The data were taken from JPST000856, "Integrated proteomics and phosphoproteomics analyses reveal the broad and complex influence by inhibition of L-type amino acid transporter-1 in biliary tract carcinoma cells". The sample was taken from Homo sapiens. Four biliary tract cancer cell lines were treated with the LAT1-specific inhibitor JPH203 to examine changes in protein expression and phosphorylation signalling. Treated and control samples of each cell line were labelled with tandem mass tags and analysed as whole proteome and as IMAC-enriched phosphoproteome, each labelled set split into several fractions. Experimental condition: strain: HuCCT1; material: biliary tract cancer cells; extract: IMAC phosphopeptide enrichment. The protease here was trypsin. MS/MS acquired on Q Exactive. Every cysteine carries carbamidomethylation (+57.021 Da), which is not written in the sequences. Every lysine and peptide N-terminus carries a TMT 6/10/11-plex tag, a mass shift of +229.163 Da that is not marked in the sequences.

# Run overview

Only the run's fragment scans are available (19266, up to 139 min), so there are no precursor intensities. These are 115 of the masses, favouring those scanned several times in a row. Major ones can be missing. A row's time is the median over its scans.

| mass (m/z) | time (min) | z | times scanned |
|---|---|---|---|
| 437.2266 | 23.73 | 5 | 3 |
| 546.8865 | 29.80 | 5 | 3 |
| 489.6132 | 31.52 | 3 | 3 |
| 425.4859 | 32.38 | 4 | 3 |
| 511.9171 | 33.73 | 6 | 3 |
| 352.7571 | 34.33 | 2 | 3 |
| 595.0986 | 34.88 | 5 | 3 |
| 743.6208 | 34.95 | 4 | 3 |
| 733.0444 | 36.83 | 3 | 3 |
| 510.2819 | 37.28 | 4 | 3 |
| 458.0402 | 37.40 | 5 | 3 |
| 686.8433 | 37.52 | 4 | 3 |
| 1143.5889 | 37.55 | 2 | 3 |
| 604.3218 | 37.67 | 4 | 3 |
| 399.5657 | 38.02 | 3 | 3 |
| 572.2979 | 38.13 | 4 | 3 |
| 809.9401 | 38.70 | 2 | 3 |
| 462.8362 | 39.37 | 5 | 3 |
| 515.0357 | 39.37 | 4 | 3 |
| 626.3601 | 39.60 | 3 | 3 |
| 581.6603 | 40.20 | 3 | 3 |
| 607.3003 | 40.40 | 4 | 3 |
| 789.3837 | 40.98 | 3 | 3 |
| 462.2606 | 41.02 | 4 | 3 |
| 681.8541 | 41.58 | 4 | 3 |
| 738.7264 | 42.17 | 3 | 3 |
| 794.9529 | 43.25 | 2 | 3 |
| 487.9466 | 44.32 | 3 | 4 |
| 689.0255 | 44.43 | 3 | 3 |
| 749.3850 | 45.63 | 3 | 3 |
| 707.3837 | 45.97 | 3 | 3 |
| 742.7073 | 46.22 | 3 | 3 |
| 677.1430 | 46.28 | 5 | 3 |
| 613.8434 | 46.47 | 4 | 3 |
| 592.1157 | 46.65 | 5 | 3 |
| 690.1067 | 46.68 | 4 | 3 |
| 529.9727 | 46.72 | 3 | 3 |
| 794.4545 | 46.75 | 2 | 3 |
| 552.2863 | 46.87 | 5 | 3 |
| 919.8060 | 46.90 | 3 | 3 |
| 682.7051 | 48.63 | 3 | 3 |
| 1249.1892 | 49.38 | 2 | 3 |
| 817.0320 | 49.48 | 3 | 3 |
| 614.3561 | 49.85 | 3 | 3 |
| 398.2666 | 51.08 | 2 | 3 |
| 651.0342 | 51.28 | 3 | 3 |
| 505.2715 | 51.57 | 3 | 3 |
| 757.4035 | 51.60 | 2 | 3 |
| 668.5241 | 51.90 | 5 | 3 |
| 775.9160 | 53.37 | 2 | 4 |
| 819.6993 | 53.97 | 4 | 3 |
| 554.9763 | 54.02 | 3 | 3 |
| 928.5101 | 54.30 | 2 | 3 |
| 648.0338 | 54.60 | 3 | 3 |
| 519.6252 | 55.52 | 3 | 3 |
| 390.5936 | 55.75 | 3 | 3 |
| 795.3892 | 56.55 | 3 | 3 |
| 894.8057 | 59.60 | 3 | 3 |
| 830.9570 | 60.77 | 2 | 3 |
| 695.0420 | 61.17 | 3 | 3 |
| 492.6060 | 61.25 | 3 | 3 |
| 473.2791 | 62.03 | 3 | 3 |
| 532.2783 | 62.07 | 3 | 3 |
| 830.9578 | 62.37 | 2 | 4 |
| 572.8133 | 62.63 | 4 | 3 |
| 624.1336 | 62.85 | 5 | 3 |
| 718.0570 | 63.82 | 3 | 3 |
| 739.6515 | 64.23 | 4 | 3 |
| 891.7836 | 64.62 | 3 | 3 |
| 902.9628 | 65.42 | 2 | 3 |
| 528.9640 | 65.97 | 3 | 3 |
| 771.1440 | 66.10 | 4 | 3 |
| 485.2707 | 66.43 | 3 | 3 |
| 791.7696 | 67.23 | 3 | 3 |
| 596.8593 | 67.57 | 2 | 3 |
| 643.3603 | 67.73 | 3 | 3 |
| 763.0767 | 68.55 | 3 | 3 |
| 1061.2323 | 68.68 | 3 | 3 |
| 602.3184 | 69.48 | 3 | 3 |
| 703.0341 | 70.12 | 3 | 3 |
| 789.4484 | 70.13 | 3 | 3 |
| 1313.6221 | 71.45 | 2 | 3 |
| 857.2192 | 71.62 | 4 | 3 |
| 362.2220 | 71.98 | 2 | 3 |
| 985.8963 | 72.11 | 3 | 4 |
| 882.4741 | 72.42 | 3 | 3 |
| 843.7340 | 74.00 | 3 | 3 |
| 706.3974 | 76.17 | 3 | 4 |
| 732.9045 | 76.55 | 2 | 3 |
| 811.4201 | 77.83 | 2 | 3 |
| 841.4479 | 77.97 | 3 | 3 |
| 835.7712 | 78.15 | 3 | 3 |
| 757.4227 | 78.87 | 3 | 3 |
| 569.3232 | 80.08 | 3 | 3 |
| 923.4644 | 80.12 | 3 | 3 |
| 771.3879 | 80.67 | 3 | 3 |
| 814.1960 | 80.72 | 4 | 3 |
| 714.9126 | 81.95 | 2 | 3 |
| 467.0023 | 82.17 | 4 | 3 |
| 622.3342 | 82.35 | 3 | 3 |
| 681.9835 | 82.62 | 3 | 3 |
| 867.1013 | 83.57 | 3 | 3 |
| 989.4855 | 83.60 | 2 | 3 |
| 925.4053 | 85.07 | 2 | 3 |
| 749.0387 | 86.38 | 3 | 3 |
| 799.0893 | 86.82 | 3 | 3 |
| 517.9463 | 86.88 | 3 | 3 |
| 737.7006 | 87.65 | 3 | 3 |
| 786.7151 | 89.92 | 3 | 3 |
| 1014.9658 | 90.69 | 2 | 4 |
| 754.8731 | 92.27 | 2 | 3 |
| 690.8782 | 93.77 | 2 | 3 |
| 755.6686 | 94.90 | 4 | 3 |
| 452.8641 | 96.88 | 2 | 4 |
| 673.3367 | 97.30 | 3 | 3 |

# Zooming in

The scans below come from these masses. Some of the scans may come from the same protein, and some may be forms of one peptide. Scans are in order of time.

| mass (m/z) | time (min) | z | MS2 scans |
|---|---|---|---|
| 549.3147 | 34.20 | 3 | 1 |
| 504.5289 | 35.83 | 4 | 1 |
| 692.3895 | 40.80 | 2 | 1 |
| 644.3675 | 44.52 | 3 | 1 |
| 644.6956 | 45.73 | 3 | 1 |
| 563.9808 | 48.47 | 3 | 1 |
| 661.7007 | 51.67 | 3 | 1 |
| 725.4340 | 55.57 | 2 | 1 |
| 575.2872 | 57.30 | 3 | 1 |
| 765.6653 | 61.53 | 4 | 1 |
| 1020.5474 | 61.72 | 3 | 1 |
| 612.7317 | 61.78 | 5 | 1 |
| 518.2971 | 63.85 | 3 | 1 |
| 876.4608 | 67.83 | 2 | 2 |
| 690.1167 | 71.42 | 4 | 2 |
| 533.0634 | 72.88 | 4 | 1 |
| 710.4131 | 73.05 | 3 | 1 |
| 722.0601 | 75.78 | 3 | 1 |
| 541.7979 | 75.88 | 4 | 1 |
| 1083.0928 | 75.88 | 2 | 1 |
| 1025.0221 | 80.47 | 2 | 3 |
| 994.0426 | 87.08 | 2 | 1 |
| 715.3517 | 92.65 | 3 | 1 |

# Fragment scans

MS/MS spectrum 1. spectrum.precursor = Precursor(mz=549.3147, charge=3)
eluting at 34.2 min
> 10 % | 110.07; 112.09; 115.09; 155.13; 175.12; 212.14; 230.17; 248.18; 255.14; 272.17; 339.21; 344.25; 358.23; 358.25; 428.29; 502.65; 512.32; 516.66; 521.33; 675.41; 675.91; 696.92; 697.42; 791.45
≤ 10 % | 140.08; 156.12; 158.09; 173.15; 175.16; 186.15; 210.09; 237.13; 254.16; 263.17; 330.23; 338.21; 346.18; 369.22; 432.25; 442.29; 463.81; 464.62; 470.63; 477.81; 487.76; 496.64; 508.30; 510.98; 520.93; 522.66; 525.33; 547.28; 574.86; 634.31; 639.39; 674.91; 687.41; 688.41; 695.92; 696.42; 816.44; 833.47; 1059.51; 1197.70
Rank 1: QKPAAS(ph)PRPR (99%)
Protein: Isoform 5 of Calpastatin (CAST, P20810-5)
Peak annotations: y1 (175.12) | y2 (272.17) | y4 (525.33) | y4^2+ (263.17) | b1 (358.23) | b2^2+ (358.25) | b4^2+ (442.29) | b5^2+ (477.81) | y1-NH3 (158.09) | y2-H2O (254.16) | y2-NH3 (255.14) | y4-NH3 (508.30) | y8-H3PO4 (833.47) | b6-H3PO4^2+ (512.32) | a1 (330.23) | p-H3PO4^3+ (516.66) | R-NH3 immonium (112.09) | cleaved tag (230.17)

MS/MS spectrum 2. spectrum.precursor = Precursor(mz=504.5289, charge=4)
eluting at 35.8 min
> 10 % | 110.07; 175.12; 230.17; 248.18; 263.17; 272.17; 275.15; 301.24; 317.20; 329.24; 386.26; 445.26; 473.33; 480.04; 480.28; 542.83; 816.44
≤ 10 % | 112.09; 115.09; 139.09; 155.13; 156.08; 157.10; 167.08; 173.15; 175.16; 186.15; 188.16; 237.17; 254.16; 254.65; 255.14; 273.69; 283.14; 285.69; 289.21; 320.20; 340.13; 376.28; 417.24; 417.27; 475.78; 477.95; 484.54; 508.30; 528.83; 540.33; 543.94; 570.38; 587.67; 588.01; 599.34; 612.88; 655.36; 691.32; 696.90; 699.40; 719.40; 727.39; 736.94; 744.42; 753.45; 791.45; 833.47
Against scan 1, this peptide measures about 369.16 Da heavier. Recurring here: scan 1's y1, y2 and y4^2+. Moved by the same mass, divided by the ion's charge: that scan's b1 to 727.39 (b5 here), b2^2+ to 542.83 (b6^2+ here).
Rank 1: SQPGQKPAAS(ph)PRPR (99%)
Protein: Isoform 5 of Calpastatin (CAST, P20810-5)
Peak annotations: y1 (175.12) | y2 (272.17) | y4^2+ (263.17) | b1 (317.20) | b2 (445.26) | b4 (599.34) | b5 (727.39) | b6^2+ (542.83) | y2-H2O (254.16) | y2-NH3 (255.14) | y4-NH3 (508.30) | y4-NH3^2+ (254.65) | y8-H3PO4 (833.47) | y8-H3PO4^2+ (417.24) | y12-H3PO4^2+ (736.94) | b10-H3PO4^2+ (696.90) | a1 (289.21) | a2 (417.27) | a5 (699.40) | p-H3PO4^4+ (480.04) | int. QPG (283.14) | R-NH3 immonium (112.09) | cleaved tag (230.17) | p-H3PO4^4+ iso1 (480.28)

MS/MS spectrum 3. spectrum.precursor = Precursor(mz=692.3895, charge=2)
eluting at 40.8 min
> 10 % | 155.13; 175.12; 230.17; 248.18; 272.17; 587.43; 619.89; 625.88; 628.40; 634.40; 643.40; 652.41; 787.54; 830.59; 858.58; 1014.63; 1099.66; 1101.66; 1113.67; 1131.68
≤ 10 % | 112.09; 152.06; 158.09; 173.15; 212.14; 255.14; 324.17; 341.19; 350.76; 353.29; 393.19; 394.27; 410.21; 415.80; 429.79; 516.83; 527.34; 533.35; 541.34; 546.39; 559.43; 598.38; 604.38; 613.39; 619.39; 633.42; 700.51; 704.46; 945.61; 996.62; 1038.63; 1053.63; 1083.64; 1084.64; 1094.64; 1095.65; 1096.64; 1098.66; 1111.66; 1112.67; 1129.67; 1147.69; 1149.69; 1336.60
Rank 1: KLSASS(ph)PR (99%)
Protein: Zinc finger MYND domain-containing protein 11 (ZMYND11, Q15326)
Peak annotations: y1 (175.12) | y2 (272.17) | b1 (587.43) | b2 (700.51) | b3 (787.54) | b4 (858.58) | b4^2+ (429.79) | b5 (945.61) | y1-NH3 (158.09) | y2-NH3 (255.14) | y3-H3PO4 (341.19) | b6-H3PO4 (1014.63) | a1 (559.43) | a4 (830.59) | p-H3PO4^2+ (643.40) | R-NH3 immonium (112.09) | cleaved tag (230.17)

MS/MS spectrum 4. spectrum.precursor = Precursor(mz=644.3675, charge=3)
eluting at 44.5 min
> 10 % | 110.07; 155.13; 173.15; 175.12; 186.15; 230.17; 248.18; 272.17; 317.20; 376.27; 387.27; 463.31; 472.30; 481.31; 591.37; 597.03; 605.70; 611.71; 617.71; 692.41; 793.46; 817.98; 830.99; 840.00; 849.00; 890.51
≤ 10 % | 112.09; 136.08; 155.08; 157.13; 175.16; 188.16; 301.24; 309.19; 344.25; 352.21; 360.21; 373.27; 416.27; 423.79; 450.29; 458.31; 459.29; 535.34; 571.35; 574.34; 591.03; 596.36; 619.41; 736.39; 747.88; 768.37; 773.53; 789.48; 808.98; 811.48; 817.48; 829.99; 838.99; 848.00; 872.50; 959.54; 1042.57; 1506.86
Rank 1: SVKTS(ph)PTTQSK (95%)
Protein: Telomere-associated protein RIF1 (RIF1, Q5UIP0)
Peak annotations: y1 (376.27) | y2 (463.31) | y3 (591.37) | y4 (692.41) | y5 (793.46) | y6 (890.51) | b1 (317.20) | b2 (416.27) | b3 (773.53) | b3^2+ (387.27) | y3-NH3 (574.34) | y6-H2O (872.50) | y7-H3PO4 (959.54) | b5-H3PO4^2+ (472.30) | b7-H3PO4^2+ (571.35) | p-H3PO4^3+ (611.71) | cleaved tag (230.17)

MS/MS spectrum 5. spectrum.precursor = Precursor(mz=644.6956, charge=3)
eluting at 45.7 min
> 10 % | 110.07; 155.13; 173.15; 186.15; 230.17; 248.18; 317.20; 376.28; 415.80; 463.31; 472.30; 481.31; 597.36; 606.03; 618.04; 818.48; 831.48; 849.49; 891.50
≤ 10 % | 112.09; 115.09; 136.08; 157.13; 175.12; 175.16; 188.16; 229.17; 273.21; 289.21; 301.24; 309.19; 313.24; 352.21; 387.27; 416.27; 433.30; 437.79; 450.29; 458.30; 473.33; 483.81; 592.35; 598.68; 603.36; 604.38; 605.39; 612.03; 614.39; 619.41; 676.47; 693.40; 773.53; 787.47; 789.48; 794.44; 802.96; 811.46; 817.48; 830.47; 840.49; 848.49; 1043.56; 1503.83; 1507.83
Relative to scan 4, the neutral mass is about 0.98 Da heavier. The peaks in common include scan 4's b1, b2, b3, b3^2+, y1 and y2. Moved by the same mass: that scan's y3 to 592.35, y4 to 693.40.
Rank 1: SVKTSPT(ph)TQ(deam)SK (70%); or SVKTS(ph)PTTQSK selected as M+1 (5%)
Protein: Telomere-associated protein RIF1 (RIF1, Q5UIP0), if the peptide is right
Peak annotations for the first candidate: y1 (376.28) | y2 (463.31) | y3 (592.35) | y4 (693.40) | b1 (317.20) | b2 (416.27) | b3 (773.53) | b3^2+ (387.27) | b4^2+ (437.79) | b5^2+ (481.31) | b5-H2O^2+ (472.30) | a1 (289.21) | p-H3PO4^3+ (612.03) | cleaved tag (230.17)

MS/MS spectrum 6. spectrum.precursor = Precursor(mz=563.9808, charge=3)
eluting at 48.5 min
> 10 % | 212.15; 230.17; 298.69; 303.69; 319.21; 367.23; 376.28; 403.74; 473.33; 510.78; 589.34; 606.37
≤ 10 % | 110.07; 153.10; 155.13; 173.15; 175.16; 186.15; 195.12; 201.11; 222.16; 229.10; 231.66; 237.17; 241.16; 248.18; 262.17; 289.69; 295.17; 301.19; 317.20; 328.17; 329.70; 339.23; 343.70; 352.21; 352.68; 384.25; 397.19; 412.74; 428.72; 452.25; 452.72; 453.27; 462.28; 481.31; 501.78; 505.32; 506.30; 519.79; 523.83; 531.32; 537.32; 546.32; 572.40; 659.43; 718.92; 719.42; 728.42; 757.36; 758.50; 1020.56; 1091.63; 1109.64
Rank 1: HRT(ph)PMVSVPK (99%)
Protein: Oxysterol-binding protein-related protein 8 (OSBPL8, Q9BZF1)
Peak annotations: y1 (376.28) | y2 (473.33) | y2^2+ (237.17) | y3 (572.40) | y4 (659.43) | y5 (758.50) | b1 (367.23) | b2^2+ (262.17) | b3^2+ (352.68) | b2-H2O (505.32) | b2-NH3 (506.30) | b3-H3PO4 (606.37) | b3-H3PO4^2+ (303.69) | b4-H3PO4^2+ (352.21) | b7-H3PO4 (1020.56) | b7-H3PO4^2+ (510.78) | a1 (339.23) | p-H3PO4^3+ (531.32) | int. PM-CO (201.11) | int. PM (229.10) | int. PMV (328.17) | H immonium (110.07) | cleaved tag (230.17)

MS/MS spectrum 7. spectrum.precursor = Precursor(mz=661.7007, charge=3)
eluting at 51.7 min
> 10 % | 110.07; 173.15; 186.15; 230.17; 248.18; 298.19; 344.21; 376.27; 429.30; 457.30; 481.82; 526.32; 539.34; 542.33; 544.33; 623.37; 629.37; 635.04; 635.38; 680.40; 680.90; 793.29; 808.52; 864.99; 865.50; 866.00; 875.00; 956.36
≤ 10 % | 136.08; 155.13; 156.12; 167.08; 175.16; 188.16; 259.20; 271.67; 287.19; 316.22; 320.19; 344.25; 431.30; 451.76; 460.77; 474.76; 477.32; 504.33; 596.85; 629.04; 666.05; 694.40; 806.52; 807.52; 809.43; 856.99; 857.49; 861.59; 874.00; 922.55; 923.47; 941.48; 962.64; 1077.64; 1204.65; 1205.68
Rank 1: GGLS(ph)PANDTGAKK (99%)
Protein: Glycylpeptide N-tetradecanoyltransferase 1 (NMT1, P30419)
Peak annotations: y1 (376.27) | y4 (861.59) | y4^2+ (431.30) | y5 (962.64) | y5^2+ (481.82) | y6^2+ (539.34) | y9^2+ (680.40) | b1 (287.19) | b2 (344.21) | b3 (457.30) | b4-H3PO4 (526.32) | b5-H3PO4 (623.37) | b6-H3PO4 (694.40) | b8-H3PO4 (923.47) | a1 (259.20) | a2 (316.22) | a3 (429.30) | p-H3PO4^3+ (629.04) | cleaved tag (230.17) | y9^2+ iso1 (680.90)

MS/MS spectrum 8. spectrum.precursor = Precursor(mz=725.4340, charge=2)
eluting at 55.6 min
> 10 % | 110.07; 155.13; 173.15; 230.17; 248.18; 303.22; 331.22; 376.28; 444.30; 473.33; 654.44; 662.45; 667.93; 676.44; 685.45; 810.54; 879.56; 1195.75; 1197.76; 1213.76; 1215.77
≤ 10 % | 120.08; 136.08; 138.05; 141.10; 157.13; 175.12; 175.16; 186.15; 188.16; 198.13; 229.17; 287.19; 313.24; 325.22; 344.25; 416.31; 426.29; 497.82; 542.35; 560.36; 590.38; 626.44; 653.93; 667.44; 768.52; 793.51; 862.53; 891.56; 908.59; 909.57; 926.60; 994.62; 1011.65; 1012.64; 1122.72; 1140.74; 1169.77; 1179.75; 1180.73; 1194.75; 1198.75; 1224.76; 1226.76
Rank 1: TLPIRS(ph)PK (99%)
Protein: Telomere-associated protein RIF1 (RIF1, Q5UIP0)
Peak annotations: y1 (376.28) | y2 (473.33) | b1 (331.22) | b2 (444.30) | b4 (654.44) | b5 (810.54) | y3-H3PO4 (542.35) | y6-H3PO4 (908.59) | b2-H2O (426.29) | b5-NH3 (793.51) | b6-H3PO4 (879.56) | a1 (303.22) | a2 (416.31) | a4 (626.44) | p-H3PO4^2+ (676.44) | cleaved tag (230.17)

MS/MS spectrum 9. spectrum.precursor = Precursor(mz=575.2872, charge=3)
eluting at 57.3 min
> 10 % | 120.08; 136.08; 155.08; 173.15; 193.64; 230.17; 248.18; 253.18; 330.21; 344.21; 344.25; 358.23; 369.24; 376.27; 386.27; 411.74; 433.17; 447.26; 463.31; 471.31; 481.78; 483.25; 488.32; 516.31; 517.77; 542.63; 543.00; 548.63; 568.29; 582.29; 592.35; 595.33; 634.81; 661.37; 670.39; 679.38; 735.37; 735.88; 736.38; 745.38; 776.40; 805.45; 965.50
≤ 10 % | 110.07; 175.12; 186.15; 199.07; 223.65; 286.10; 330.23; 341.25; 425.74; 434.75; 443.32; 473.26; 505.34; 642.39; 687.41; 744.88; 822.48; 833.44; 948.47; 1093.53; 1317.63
Rank 1: RFPGYDS(ph)ESK (99%)
Protein: Large ribosomal subunit protein uL18 (RPL5, P46777)
Peak annotations: y1 (376.27) | y2 (463.31) | y3 (592.35) | b1 (386.27) | b1^2+ (193.64) | b4 (687.41) | b4^2+ (344.21) | b5^2+ (425.74) | b6 (965.50) | b6^2+ (483.25) | y4-H3PO4 (661.37) | y5-H3PO4 (776.40) | y8-H3PO4 (1093.53) | b2-NH3 (516.31) | b4-NH3 (670.39) | b5-NH3 (833.44) | b6-NH3 (948.47) | b7-H3PO4^2+ (517.77) | b8-H3PO4^2+ (582.29) | a2 (505.34) | p-H3PO4^3+ (542.63) | int. PG (155.08) | int. PGYD (433.17) | F immonium (120.08) | Y immonium (136.08) | cleaved tag (230.17)

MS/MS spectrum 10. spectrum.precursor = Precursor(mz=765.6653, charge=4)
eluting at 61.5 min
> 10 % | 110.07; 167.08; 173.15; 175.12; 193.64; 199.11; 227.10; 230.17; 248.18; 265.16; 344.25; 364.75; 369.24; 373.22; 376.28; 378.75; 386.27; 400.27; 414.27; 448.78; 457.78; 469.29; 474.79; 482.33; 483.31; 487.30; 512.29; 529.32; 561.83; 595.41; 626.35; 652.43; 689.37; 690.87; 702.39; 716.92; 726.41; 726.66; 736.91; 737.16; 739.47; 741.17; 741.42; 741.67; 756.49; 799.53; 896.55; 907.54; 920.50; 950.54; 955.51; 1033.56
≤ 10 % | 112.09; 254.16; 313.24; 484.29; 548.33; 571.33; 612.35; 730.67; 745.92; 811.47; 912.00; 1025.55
Rank 1: RILGSAS(ph)PEEEQEKPILDRPTR (90%)
Protein: SUZ RNA-binding domain-containing (SZRD1, Q7Z422)
Peak annotations: y1 (175.12) | y3 (373.22) | y4 (529.32) | y4^2+ (265.16) | y8^2+ (484.29) | y15^2+ (1033.56) | y15^3+ (689.37) | b1 (386.27) | b1^2+ (193.64) | b5 (756.49) | b5^2+ (378.75) | b6^2+ (414.27) | y4-NH3 (512.29) | y8-NH3 (950.54) | y13-NH3^2+ (912.00) | b2-NH3 (482.33) | b3-NH3 (595.41) | b4-NH3 (652.43) | b5-NH3 (739.47) | b7-H3PO4 (896.55) | b7-H3PO4^2+ (448.78) | b9-H3PO4^2+ (561.83) | b11-H3PO4^2+ (690.87) | p-H3PO4^4+ (741.17) | int. PT (199.11) | int. PE (227.10) | int. RP (254.16) | R-NH3 immonium (112.09) | cleaved tag (230.17) | p-H3PO4^4+ iso1 (741.42) | p-H3PO4^4+ iso2 (741.67)

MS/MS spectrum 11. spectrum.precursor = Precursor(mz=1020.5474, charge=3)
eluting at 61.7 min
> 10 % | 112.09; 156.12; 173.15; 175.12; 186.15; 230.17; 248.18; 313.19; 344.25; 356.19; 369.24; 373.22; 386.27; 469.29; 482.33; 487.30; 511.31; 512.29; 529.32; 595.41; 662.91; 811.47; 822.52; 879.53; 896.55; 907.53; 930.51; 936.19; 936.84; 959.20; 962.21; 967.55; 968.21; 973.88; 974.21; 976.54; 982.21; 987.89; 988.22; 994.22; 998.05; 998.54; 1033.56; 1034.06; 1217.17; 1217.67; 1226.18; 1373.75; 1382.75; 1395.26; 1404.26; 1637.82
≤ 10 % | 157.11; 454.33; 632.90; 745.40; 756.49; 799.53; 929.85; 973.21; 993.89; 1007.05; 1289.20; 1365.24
The same neutral mass as scan 10, at another charge and at about the same time. Recurring here: scan 10's b1, b5, y1, y3, y4 and y15^2+.
Rank 1: RILGSAS(ph)PEEEQEKPILDRPTR (90%)
Protein: SUZ RNA-binding domain-containing (SZRD1, Q7Z422)
Peak annotations: y1 (175.12) | y3 (373.22) | y4 (529.32) | y9^2+ (662.91) | y15^2+ (1033.56) | b1 (386.27) | b5 (756.49) | y1-H2O (157.11) | y3-NH3 (356.19) | y4-H2O (511.31) | y4-NH3 (512.29) | b2-NH3 (482.33) | b3-NH3 (595.41) | b7-H3PO4 (896.55) | b13-H3PO4 (1637.82) | b14-H3PO4^2+ (998.05) | b18-H3PO4^2+ (1217.17) | p-H3PO4^3+ (987.89) | R-NH3 immonium (112.09) | cleaved tag (230.17) | p-H3PO4^3+ iso1 (988.22) | b14-H3PO4^2+ iso1 (998.54) | y15^2+ iso1 (1034.06)

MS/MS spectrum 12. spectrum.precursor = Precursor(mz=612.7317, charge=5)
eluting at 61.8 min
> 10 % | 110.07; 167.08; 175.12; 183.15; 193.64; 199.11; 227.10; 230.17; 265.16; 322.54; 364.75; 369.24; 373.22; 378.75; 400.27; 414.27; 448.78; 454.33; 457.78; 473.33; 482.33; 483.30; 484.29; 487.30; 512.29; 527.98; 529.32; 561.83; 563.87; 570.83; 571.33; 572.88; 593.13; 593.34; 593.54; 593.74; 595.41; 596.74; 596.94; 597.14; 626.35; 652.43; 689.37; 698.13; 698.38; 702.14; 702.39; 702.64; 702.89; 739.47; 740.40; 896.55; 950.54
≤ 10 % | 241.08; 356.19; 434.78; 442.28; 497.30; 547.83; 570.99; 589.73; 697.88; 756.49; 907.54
Same neutral mass as scan 11, in a different charge state and at about the same time. The peaks in common include that scan's b5, y1, y3 and y4.
Rank 1: RILGSAS(ph)PEEEQEKPILDRPTR (99%)
Protein: SUZ RNA-binding domain-containing (SZRD1, Q7Z422)
Peak annotations: y1 (175.12) | y3 (373.22) | y4 (529.32) | y4^2+ (265.16) | y8^2+ (484.29) | y9^3+ (442.28) | y11^3+ (527.98) | y12^3+ (570.99) | y15^3+ (689.37) | b1^2+ (193.64) | b5 (756.49) | b5^2+ (378.75) | b6^2+ (414.27) | y3-NH3 (356.19) | y4-NH3 (512.29) | y6-NH3 (740.40) | y8-NH3 (950.54) | b2-NH3 (482.33) | b3-NH3 (595.41) | b4-NH3 (652.43) | b5-NH3 (739.47) | b7-H3PO4 (896.55) | b7-H3PO4^2+ (448.78) | b8-H3PO4^2+ (497.30) | b9-H3PO4^2+ (561.83) | p-H3PO4^5+ (593.13) | int. PT (199.11) | int. PE (227.10) | int. EK (487.30) | cleaved tag (230.17) | y12^3+ iso1 (571.33) | p-H3PO4^5+ iso1 (593.34) | p-H3PO4^5+ iso2 (593.54) | p-H3PO4^5+ iso3 (593.74)

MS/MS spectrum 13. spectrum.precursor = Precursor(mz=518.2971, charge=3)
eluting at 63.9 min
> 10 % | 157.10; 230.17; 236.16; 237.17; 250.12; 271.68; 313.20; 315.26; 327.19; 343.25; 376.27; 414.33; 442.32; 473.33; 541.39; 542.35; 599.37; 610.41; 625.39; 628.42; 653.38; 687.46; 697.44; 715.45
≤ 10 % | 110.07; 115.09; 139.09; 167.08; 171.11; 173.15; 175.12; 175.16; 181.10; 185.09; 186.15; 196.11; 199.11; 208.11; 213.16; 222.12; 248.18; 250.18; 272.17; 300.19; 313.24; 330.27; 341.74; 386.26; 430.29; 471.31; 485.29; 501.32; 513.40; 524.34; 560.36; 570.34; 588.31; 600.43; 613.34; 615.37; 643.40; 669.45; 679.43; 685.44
Rank 1: LVVSSPTS(ph)PK (95%)
Protein: Pleckstrin homology domain-containing family M member 1 (PLEKHM1, Q9Y4G2)
Peak annotations: y1 (376.27) | y2 (473.33) | y2^2+ (237.17) | b1 (343.25) | b2 (442.32) | b3 (541.39) | b4 (628.42) | b5 (715.45) | y3-H3PO4 (542.35) | y3-H3PO4^2+ (271.68) | y4-H3PO4 (643.40) | b4-H2O (610.41) | b5-H2O (697.44) | a1 (315.26) | a2 (414.33) | a3 (513.40) | a4 (600.43) | a5 (687.46) | int. SP-CO (157.10) | int. SP-H2O (167.08) | int. PT-CO (171.11) | int. PT-H2O (181.10) | int. SP (185.09) | int. PT (199.11) | cleaved tag (230.17)

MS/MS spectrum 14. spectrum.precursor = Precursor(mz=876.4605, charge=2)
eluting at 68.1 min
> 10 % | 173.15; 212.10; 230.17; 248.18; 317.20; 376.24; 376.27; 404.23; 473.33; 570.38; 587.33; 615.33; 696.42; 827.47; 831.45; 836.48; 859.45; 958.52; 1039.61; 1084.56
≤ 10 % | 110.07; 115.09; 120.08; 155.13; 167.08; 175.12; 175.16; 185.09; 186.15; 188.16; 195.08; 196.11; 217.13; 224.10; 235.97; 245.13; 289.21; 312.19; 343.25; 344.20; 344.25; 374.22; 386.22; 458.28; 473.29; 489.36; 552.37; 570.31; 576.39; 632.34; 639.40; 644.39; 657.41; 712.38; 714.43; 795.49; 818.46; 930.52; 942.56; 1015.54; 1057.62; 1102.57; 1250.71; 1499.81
Rank 1: SSPNPFVGS(ph)PPK (99%)
Protein: Disabled homolog 2 (DAB2, P98082)
Peak annotations: y1 (376.27) | y2 (473.33) | y3 (570.38) | b1 (317.20) | b2 (404.23) | b4 (615.33) | b5 (712.38) | b6 (859.45) | b7 (958.52) | b8 (1015.54) | y3-H2O (552.37) | y4-H3PO4 (639.40) | y5-H3PO4 (696.42) | y6-H3PO4 (795.49) | y7-H3PO4 (942.56) | y8-H3PO4 (1039.61) | y10-H3PO4 (1250.71) | b2-H2O (386.22) | b9-H3PO4 (1084.56) | a1 (289.21) | a2 (376.24) | a3 (473.29) | a4 (587.33) | a6 (831.45) | a7 (930.52) | p-H3PO4^2+ (827.47) | int. SP-H2O (167.08) | int. SP (185.09) | int. PN (212.10) | int. PF-CO (217.13) | int. PF (245.13) | int. PFV (344.20) | F immonium (120.08) | cleaved tag (230.17)

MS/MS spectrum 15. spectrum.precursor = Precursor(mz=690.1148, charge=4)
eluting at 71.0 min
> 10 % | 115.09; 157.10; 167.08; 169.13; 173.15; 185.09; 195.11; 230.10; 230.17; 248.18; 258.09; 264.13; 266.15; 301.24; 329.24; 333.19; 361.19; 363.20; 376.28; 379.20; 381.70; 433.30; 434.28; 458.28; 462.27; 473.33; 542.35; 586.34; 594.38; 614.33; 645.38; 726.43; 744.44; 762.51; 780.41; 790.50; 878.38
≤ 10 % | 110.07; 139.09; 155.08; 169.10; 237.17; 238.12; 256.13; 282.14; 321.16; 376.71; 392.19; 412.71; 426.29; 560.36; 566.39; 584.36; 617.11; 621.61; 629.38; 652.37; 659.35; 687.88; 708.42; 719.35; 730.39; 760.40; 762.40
Rank 1: VPPAPVPCPPPS(ph)PGPSAVPSSPK (45%); or VPPAPVPCPPPSPGPSAVPSS(ph)PK (15%); or VPPAPVPCPPPSPGPSAVPS(ph)SPK (15%); or VPPAPVPCPPPSPGPS(ph)AVPSSPK (10%)
Too few site-determining ions to place the modification firmly.
Protein: BAG family molecular chaperone regulator 3 (BAG3, O95817)
Peak annotations for the first candidate: y1 (376.28) | y2 (473.33) | y2^2+ (237.17) | y3 (560.36) | y5 (744.44) | b1 (329.24) | b2 (426.29) | b4 (594.38) | b6 (790.50) | y3-H2O (542.35) | y4-H2O (629.38) | y5-H2O (726.43) | a1 (301.24) | a4 (566.39) | a6 (762.51) | int. PSA-H2O (238.12) | int. PSA (256.13) | int. PPA (266.15) | int. PPAP (363.20) | int. PPAPV (462.27) | cleaved tag (230.17)

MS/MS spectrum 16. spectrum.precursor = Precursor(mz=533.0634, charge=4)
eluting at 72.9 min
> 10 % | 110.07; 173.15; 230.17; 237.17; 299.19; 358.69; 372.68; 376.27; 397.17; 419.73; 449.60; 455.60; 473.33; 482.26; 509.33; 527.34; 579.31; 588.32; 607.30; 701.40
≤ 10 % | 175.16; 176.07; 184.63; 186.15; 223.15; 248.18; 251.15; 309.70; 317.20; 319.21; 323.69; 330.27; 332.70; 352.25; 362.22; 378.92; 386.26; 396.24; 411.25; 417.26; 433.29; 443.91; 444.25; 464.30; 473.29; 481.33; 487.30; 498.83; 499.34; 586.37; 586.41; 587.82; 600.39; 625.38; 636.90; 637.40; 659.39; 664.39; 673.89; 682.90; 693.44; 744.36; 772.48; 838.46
Rank 1: S(ph)PLHIKDDVLPK (99%)
Protein: Telomere-associated protein RIF1 (RIF1, Q5UIP0)
Peak annotations: y1 (376.27) | y2 (473.33) | y2^2+ (237.17) | y3 (586.41) | y7^2+ (636.90) | y8^2+ (693.44) | b1 (397.17) | b3 (607.30) | b4 (744.36) | b4^2+ (372.68) | b7^3+ (443.91) | b8^3+ (482.26) | b2-H3PO4 (396.24) | b3-H3PO4 (509.33) | b4-H3PO4^2+ (323.69) | b8-H3PO4^2+ (673.89) | a3 (579.31) | int. LH-CO (223.15) | int. LH (251.15) | int. KD (473.29) | int. IKD (586.37) | int. KDD (588.32) | int. IKDD (701.40) | H immonium (110.07) | cleaved tag (230.17) | b7^3+ iso1 (444.25) | y7^2+ iso1 (637.40)

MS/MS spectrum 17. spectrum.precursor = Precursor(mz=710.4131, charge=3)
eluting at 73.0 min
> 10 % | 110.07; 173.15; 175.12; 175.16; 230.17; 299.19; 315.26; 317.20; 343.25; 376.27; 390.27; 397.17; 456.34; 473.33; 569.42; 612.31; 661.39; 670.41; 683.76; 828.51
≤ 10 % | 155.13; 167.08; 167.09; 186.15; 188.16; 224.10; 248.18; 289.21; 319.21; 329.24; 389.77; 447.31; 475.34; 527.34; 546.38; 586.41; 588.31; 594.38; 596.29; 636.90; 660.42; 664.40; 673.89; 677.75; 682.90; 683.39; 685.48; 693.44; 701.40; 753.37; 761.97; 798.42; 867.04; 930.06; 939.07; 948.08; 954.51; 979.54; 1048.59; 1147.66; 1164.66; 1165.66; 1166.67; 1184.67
Same neutral mass as scan 16, in a different charge state and at about the same time. Shared peaks include that scan's b1, y1, y2, y3, y7^2+ and y8^2+.
Rank 1: S(ph)PLHIKDDVLPK (99%)
Protein: Telomere-associated protein RIF1 (RIF1, Q5UIP0)
Peak annotations: y1 (376.27) | y2 (473.33) | y3 (586.41) | y4 (685.48) | y7^2+ (636.90) | y8^2+ (693.44) | y9^2+ (761.97) | y11^2+ (867.04) | b1 (397.17) | b8-H3PO4^2+ (673.89) | p-H3PO4^3+ (677.75) | int. KDD (588.31) | int. IKDD (701.40) | H immonium (110.07) | cleaved tag (230.17)

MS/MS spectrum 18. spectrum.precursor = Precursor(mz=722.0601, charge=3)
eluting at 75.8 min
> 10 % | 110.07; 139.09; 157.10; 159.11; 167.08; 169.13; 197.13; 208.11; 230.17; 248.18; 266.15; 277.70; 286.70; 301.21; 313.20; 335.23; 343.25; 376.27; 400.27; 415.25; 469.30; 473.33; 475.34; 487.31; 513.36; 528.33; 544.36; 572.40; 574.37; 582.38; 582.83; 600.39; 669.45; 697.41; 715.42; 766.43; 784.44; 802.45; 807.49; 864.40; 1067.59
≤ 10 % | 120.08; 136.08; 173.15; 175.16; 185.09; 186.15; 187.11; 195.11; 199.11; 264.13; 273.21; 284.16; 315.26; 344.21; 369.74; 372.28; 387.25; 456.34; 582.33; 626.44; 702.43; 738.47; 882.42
Rank 1: AVSLDSPVSVGSS(ph)PPVK (85%)
Protein: Nuclear receptor coactivator 3 (NCOA3, Q9Y6Q9)
Peak annotations: y1 (376.27) | y2 (475.34) | y3 (572.40) | y3^2+ (286.70) | y4 (669.45) | y4^2+ (335.23) | b1 (301.21) | b2 (400.27) | b3 (487.31) | b4 (600.39) | b5 (715.42) | b6 (802.45) | y5-H3PO4 (738.47) | y5-H3PO4^2+ (369.74) | b3-H2O (469.30) | b4-H2O (582.38) | b5-H2O (697.41) | b6-H2O (784.44) | b9-H2O (1067.59) | a1 (273.21) | a2 (372.28) | int. VG (157.10) | int. VS-CO (159.11) | int. SP-H2O (167.08) | int. PV-CO (169.13) | int. SP (185.09) | int. VS (187.11) | int. PP (195.11) | int. PV (197.13) | int. SPV-H2O (266.15) | int. SPV (284.16) | cleaved tag (230.17)

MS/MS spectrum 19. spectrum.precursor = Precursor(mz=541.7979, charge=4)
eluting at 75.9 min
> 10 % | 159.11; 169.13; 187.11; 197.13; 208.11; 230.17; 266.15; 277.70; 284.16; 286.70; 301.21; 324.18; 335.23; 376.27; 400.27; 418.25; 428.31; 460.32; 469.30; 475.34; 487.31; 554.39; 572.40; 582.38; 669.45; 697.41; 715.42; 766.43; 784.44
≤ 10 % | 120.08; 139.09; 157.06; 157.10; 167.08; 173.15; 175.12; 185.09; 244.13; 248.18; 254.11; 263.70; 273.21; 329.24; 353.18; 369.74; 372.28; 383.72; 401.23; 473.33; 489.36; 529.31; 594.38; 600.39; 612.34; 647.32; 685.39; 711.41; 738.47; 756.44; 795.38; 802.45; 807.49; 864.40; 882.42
Same neutral mass as scan 18, in a different charge state and at about the same time. The peaks in common include that scan's b5, b6, y1, y2, y3, y3^2+, y4 and y4^2+.
Rank 1: AVSLDSPVSVGSS(ph)PPVK (60%); or AVSLDS(ph)PVSVGSSPPVK (30%)
Too few site-determining ions to place the modification firmly.
Protein: Nuclear receptor coactivator 3 (NCOA3, Q9Y6Q9)
Peak annotations for the first candidate: y1 (376.27) | y2 (475.34) | y3 (572.40) | y3^2+ (286.70) | y4 (669.45) | y4^2+ (335.23) | b1 (301.21) | b2 (400.27) | b3 (487.31) | b4 (600.39) | b5 (715.42) | b6 (802.45) | y3-H2O (554.39) | y5-H3PO4 (738.47) | y5-H3PO4^2+ (369.74) | b3-H2O (469.30) | b4-H2O (582.38) | b5-H2O (697.41) | b6-H2O (784.44) | a1 (273.21) | a2 (372.28) | int. VG (157.10) | int. VS-CO (159.11) | int. SP-H2O (167.08) | int. PV-CO (169.13) | int. SP (185.09) | int. VS (187.11) | int. PV (197.13) | int. SVG (244.13) | int. SPV-H2O (266.15) | int. SPV (284.16) | cleaved tag (230.17)

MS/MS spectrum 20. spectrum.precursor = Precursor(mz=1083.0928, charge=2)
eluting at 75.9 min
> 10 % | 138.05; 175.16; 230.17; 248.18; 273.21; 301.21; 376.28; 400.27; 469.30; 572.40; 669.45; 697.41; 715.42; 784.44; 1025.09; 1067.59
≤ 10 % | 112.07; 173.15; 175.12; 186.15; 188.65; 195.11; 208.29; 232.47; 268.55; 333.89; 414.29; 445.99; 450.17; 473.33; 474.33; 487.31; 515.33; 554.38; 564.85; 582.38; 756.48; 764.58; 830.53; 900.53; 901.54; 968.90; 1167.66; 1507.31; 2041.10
Rank 1: AVSLDS(ph)PVSVGSSPPVK selected as M+1 (95%)
Protein: Nuclear receptor coactivator 3 (NCOA3, Q9Y6Q9)
Peak annotations: y1 (376.28) | y3 (572.40) | y4 (669.45) | y5 (756.48) | y7 (900.53) | b1 (301.21) | b2 (400.27) | b3 (487.31) | b5 (715.42) | y3-H2O (554.38) | b3-H2O (469.30) | b4-H2O (582.38) | b5-H2O (697.41) | b6-H3PO4 (784.44) | b9-H3PO4 (1067.59) | a1 (273.21) | int. PP (195.11) | cleaved tag (230.17) | y7 iso1 (901.54)

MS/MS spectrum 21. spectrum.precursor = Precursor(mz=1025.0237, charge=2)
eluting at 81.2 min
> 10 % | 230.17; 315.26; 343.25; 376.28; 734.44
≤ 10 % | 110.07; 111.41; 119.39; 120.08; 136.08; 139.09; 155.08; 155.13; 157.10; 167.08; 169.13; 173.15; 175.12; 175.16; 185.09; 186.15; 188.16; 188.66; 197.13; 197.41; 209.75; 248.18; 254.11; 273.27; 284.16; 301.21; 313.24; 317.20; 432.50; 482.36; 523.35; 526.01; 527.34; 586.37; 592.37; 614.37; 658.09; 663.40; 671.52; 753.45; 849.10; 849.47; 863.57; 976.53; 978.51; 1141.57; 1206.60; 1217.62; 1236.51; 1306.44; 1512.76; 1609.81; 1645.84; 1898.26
Rank 1: LPSSPVYEDAAS(ph)FK (99%)
Protein: Src substrate cortactin (CTTN, Q14247)
Peak annotations: y1 (376.28) | y2 (523.35) | b1 (343.25) | b3 (527.34) | b4 (614.37) | b9 (1217.62) | y3-H3PO4 (592.37) | y4-H3PO4 (663.40) | y5-H3PO4 (734.44) | y6-H3PO4 (849.47) | y7-H3PO4 (978.51) | y8-H3PO4 (1141.57) | a1 (315.26) | a4 (586.37) | int. SPV (284.16) | F immonium (120.08) | Y immonium (136.08) | cleaved tag (230.17)

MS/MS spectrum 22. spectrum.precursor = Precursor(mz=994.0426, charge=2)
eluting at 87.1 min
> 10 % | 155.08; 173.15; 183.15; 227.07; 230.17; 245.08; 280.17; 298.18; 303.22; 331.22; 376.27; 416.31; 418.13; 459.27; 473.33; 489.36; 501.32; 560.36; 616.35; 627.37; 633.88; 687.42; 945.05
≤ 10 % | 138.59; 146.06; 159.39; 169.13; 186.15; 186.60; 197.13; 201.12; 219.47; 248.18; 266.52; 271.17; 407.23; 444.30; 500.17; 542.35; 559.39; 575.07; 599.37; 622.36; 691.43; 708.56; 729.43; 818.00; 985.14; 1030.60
Rank 1: TIGDLSTLTAS(ph)EIK (90%); or TIGDLSTLT(ph)ASEIK (5%)
Too few site-determining ions to place the modification firmly.
Protein: Telomere-associated protein RIF1 (RIF1, Q5UIP0)
Peak annotations for the first candidate: y1 (376.27) | y2 (489.36) | b1 (331.22) | b2 (444.30) | b3 (501.32) | b4 (616.35) | b5 (729.43) | b8 (1030.60) | y4-H3PO4 (687.42) | a1 (303.22) | a2 (416.31) | a3 (473.33) | p-H3PO4^2+ (945.05) | cleaved tag (230.17)

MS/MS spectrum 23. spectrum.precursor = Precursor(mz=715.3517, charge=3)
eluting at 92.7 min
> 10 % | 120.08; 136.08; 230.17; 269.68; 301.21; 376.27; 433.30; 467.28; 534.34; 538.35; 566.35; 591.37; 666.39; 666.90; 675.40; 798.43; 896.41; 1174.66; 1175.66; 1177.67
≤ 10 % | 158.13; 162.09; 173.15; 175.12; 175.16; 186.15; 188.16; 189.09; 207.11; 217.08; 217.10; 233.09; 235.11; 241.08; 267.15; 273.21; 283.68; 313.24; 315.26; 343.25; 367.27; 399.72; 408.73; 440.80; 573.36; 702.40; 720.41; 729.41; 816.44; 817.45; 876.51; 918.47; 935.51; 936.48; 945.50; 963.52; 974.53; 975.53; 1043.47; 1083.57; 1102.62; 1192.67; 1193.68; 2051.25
Rank 1: APS(ph)VYSFFSEEGTGK (99%)
Protein: Zinc finger protein 106 (ZNF106, Q9H2Y7)
Peak annotations: y1 (376.27) | y2 (433.30) | y3 (534.34) | y4 (591.37) | y5 (720.41) | y7 (936.48) | b1 (301.21) | y4-H2O (573.36) | y5-H2O (702.40) | y7-H2O (918.47) | b3-H3PO4 (467.28) | b4-H3PO4 (566.35) | b5-H3PO4 (729.41) | b6-H3PO4 (816.44) | b6-H2O (896.41) | b7-H3PO4 (963.52) | b7-H2O (1043.47) | a1 (273.21) | int. SE-CO (189.09) | int. SF-CO (207.11) | int. SE (217.08) | int. SF-H2O (217.10) | int. SF (235.11) | F immonium (120.08) | Y immonium (136.08) | cleaved tag (230.17) | b6-H3PO4 iso1 (817.45)

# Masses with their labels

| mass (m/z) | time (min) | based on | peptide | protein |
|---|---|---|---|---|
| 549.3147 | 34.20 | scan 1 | QKPAAS(ph)PRPR | CAST |
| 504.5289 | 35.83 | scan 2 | SQPGQKPAAS(ph)PRPR | CAST |
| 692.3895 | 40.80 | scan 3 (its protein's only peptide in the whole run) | KLSASS(ph)PR | ZMYND11 (rests on one peptide) |
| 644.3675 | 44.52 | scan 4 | SVKTS(ph)PTTQSK | RIF1 |
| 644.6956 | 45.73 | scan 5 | SVKTSPT(ph)TQ(deam)SK (uncertain) | RIF1, if the peptide is right |
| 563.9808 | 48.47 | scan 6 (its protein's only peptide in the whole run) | HRT(ph)PMVSVPK | OSBPL8 (rests on one peptide) |
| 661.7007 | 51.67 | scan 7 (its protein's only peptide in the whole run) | GGLS(ph)PANDTGAKK | NMT1 (rests on one peptide) |
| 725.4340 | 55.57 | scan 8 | TLPIRS(ph)PK | RIF1 |
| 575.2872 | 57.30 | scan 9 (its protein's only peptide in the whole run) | RFPGYDS(ph)ESK | RPL5 (rests on one peptide) |
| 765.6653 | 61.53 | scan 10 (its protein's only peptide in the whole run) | RILGSAS(ph)PEEEQEKPILDRPTR | SZRD1 (rests on one peptide) |
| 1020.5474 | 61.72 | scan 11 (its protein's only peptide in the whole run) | RILGSAS(ph)PEEEQEKPILDRPTR | SZRD1 (rests on one peptide) |
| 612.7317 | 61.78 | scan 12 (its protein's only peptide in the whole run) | RILGSAS(ph)PEEEQEKPILDRPTR | SZRD1 (rests on one peptide) |
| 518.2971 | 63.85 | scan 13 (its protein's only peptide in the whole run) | LVVSSPTS(ph)PK | PLEKHM1 (rests on one peptide) |
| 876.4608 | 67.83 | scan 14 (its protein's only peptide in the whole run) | SSPNPFVGS(ph)PPK | DAB2 (rests on one peptide) |
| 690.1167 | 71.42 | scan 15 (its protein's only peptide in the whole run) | VPPAPVPCPPPS(ph)PGPSAVPSSPK (site uncertain) | BAG3 (rests on one peptide) |
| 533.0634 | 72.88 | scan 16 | S(ph)PLHIKDDVLPK | RIF1 |
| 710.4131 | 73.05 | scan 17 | S(ph)PLHIKDDVLPK | RIF1 |
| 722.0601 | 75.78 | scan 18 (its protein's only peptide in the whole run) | AVSLDSPVSVGSS(ph)PPVK | NCOA3 (rests on one peptide) |
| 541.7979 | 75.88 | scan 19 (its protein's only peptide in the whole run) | AVSLDSPVSVGSS(ph)PPVK (site uncertain) | NCOA3 (rests on one peptide) |
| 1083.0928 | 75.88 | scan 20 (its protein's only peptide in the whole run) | AVSLDS(ph)PVSVGSSPPVK selected as M+1 | NCOA3 (rests on one peptide) |
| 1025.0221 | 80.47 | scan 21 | LPSSPVYEDAAS(ph)FK | CTTN |
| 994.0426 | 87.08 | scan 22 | TIGDLSTLTAS(ph)EIK (site uncertain) | RIF1 |
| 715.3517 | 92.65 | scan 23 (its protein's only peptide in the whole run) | APS(ph)VYSFFSEEGTGK | ZNF106 (rests on one peptide) |

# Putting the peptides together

- Scans 1 and 2: 2 peptides of Isoform 5 of Calpastatin (CAST, P20810-5). These scans cover residues 2-15 of its 756 residues.
- Scans 4, 8, 16, 17 and 22: 4 peptides of Telomere-associated protein RIF1 (RIF1, Q5UIP0). These scans cover residues 1454-1465, 2239-2249 and 2329-2350 of its 2472 residues. Scan 5 may belong here too.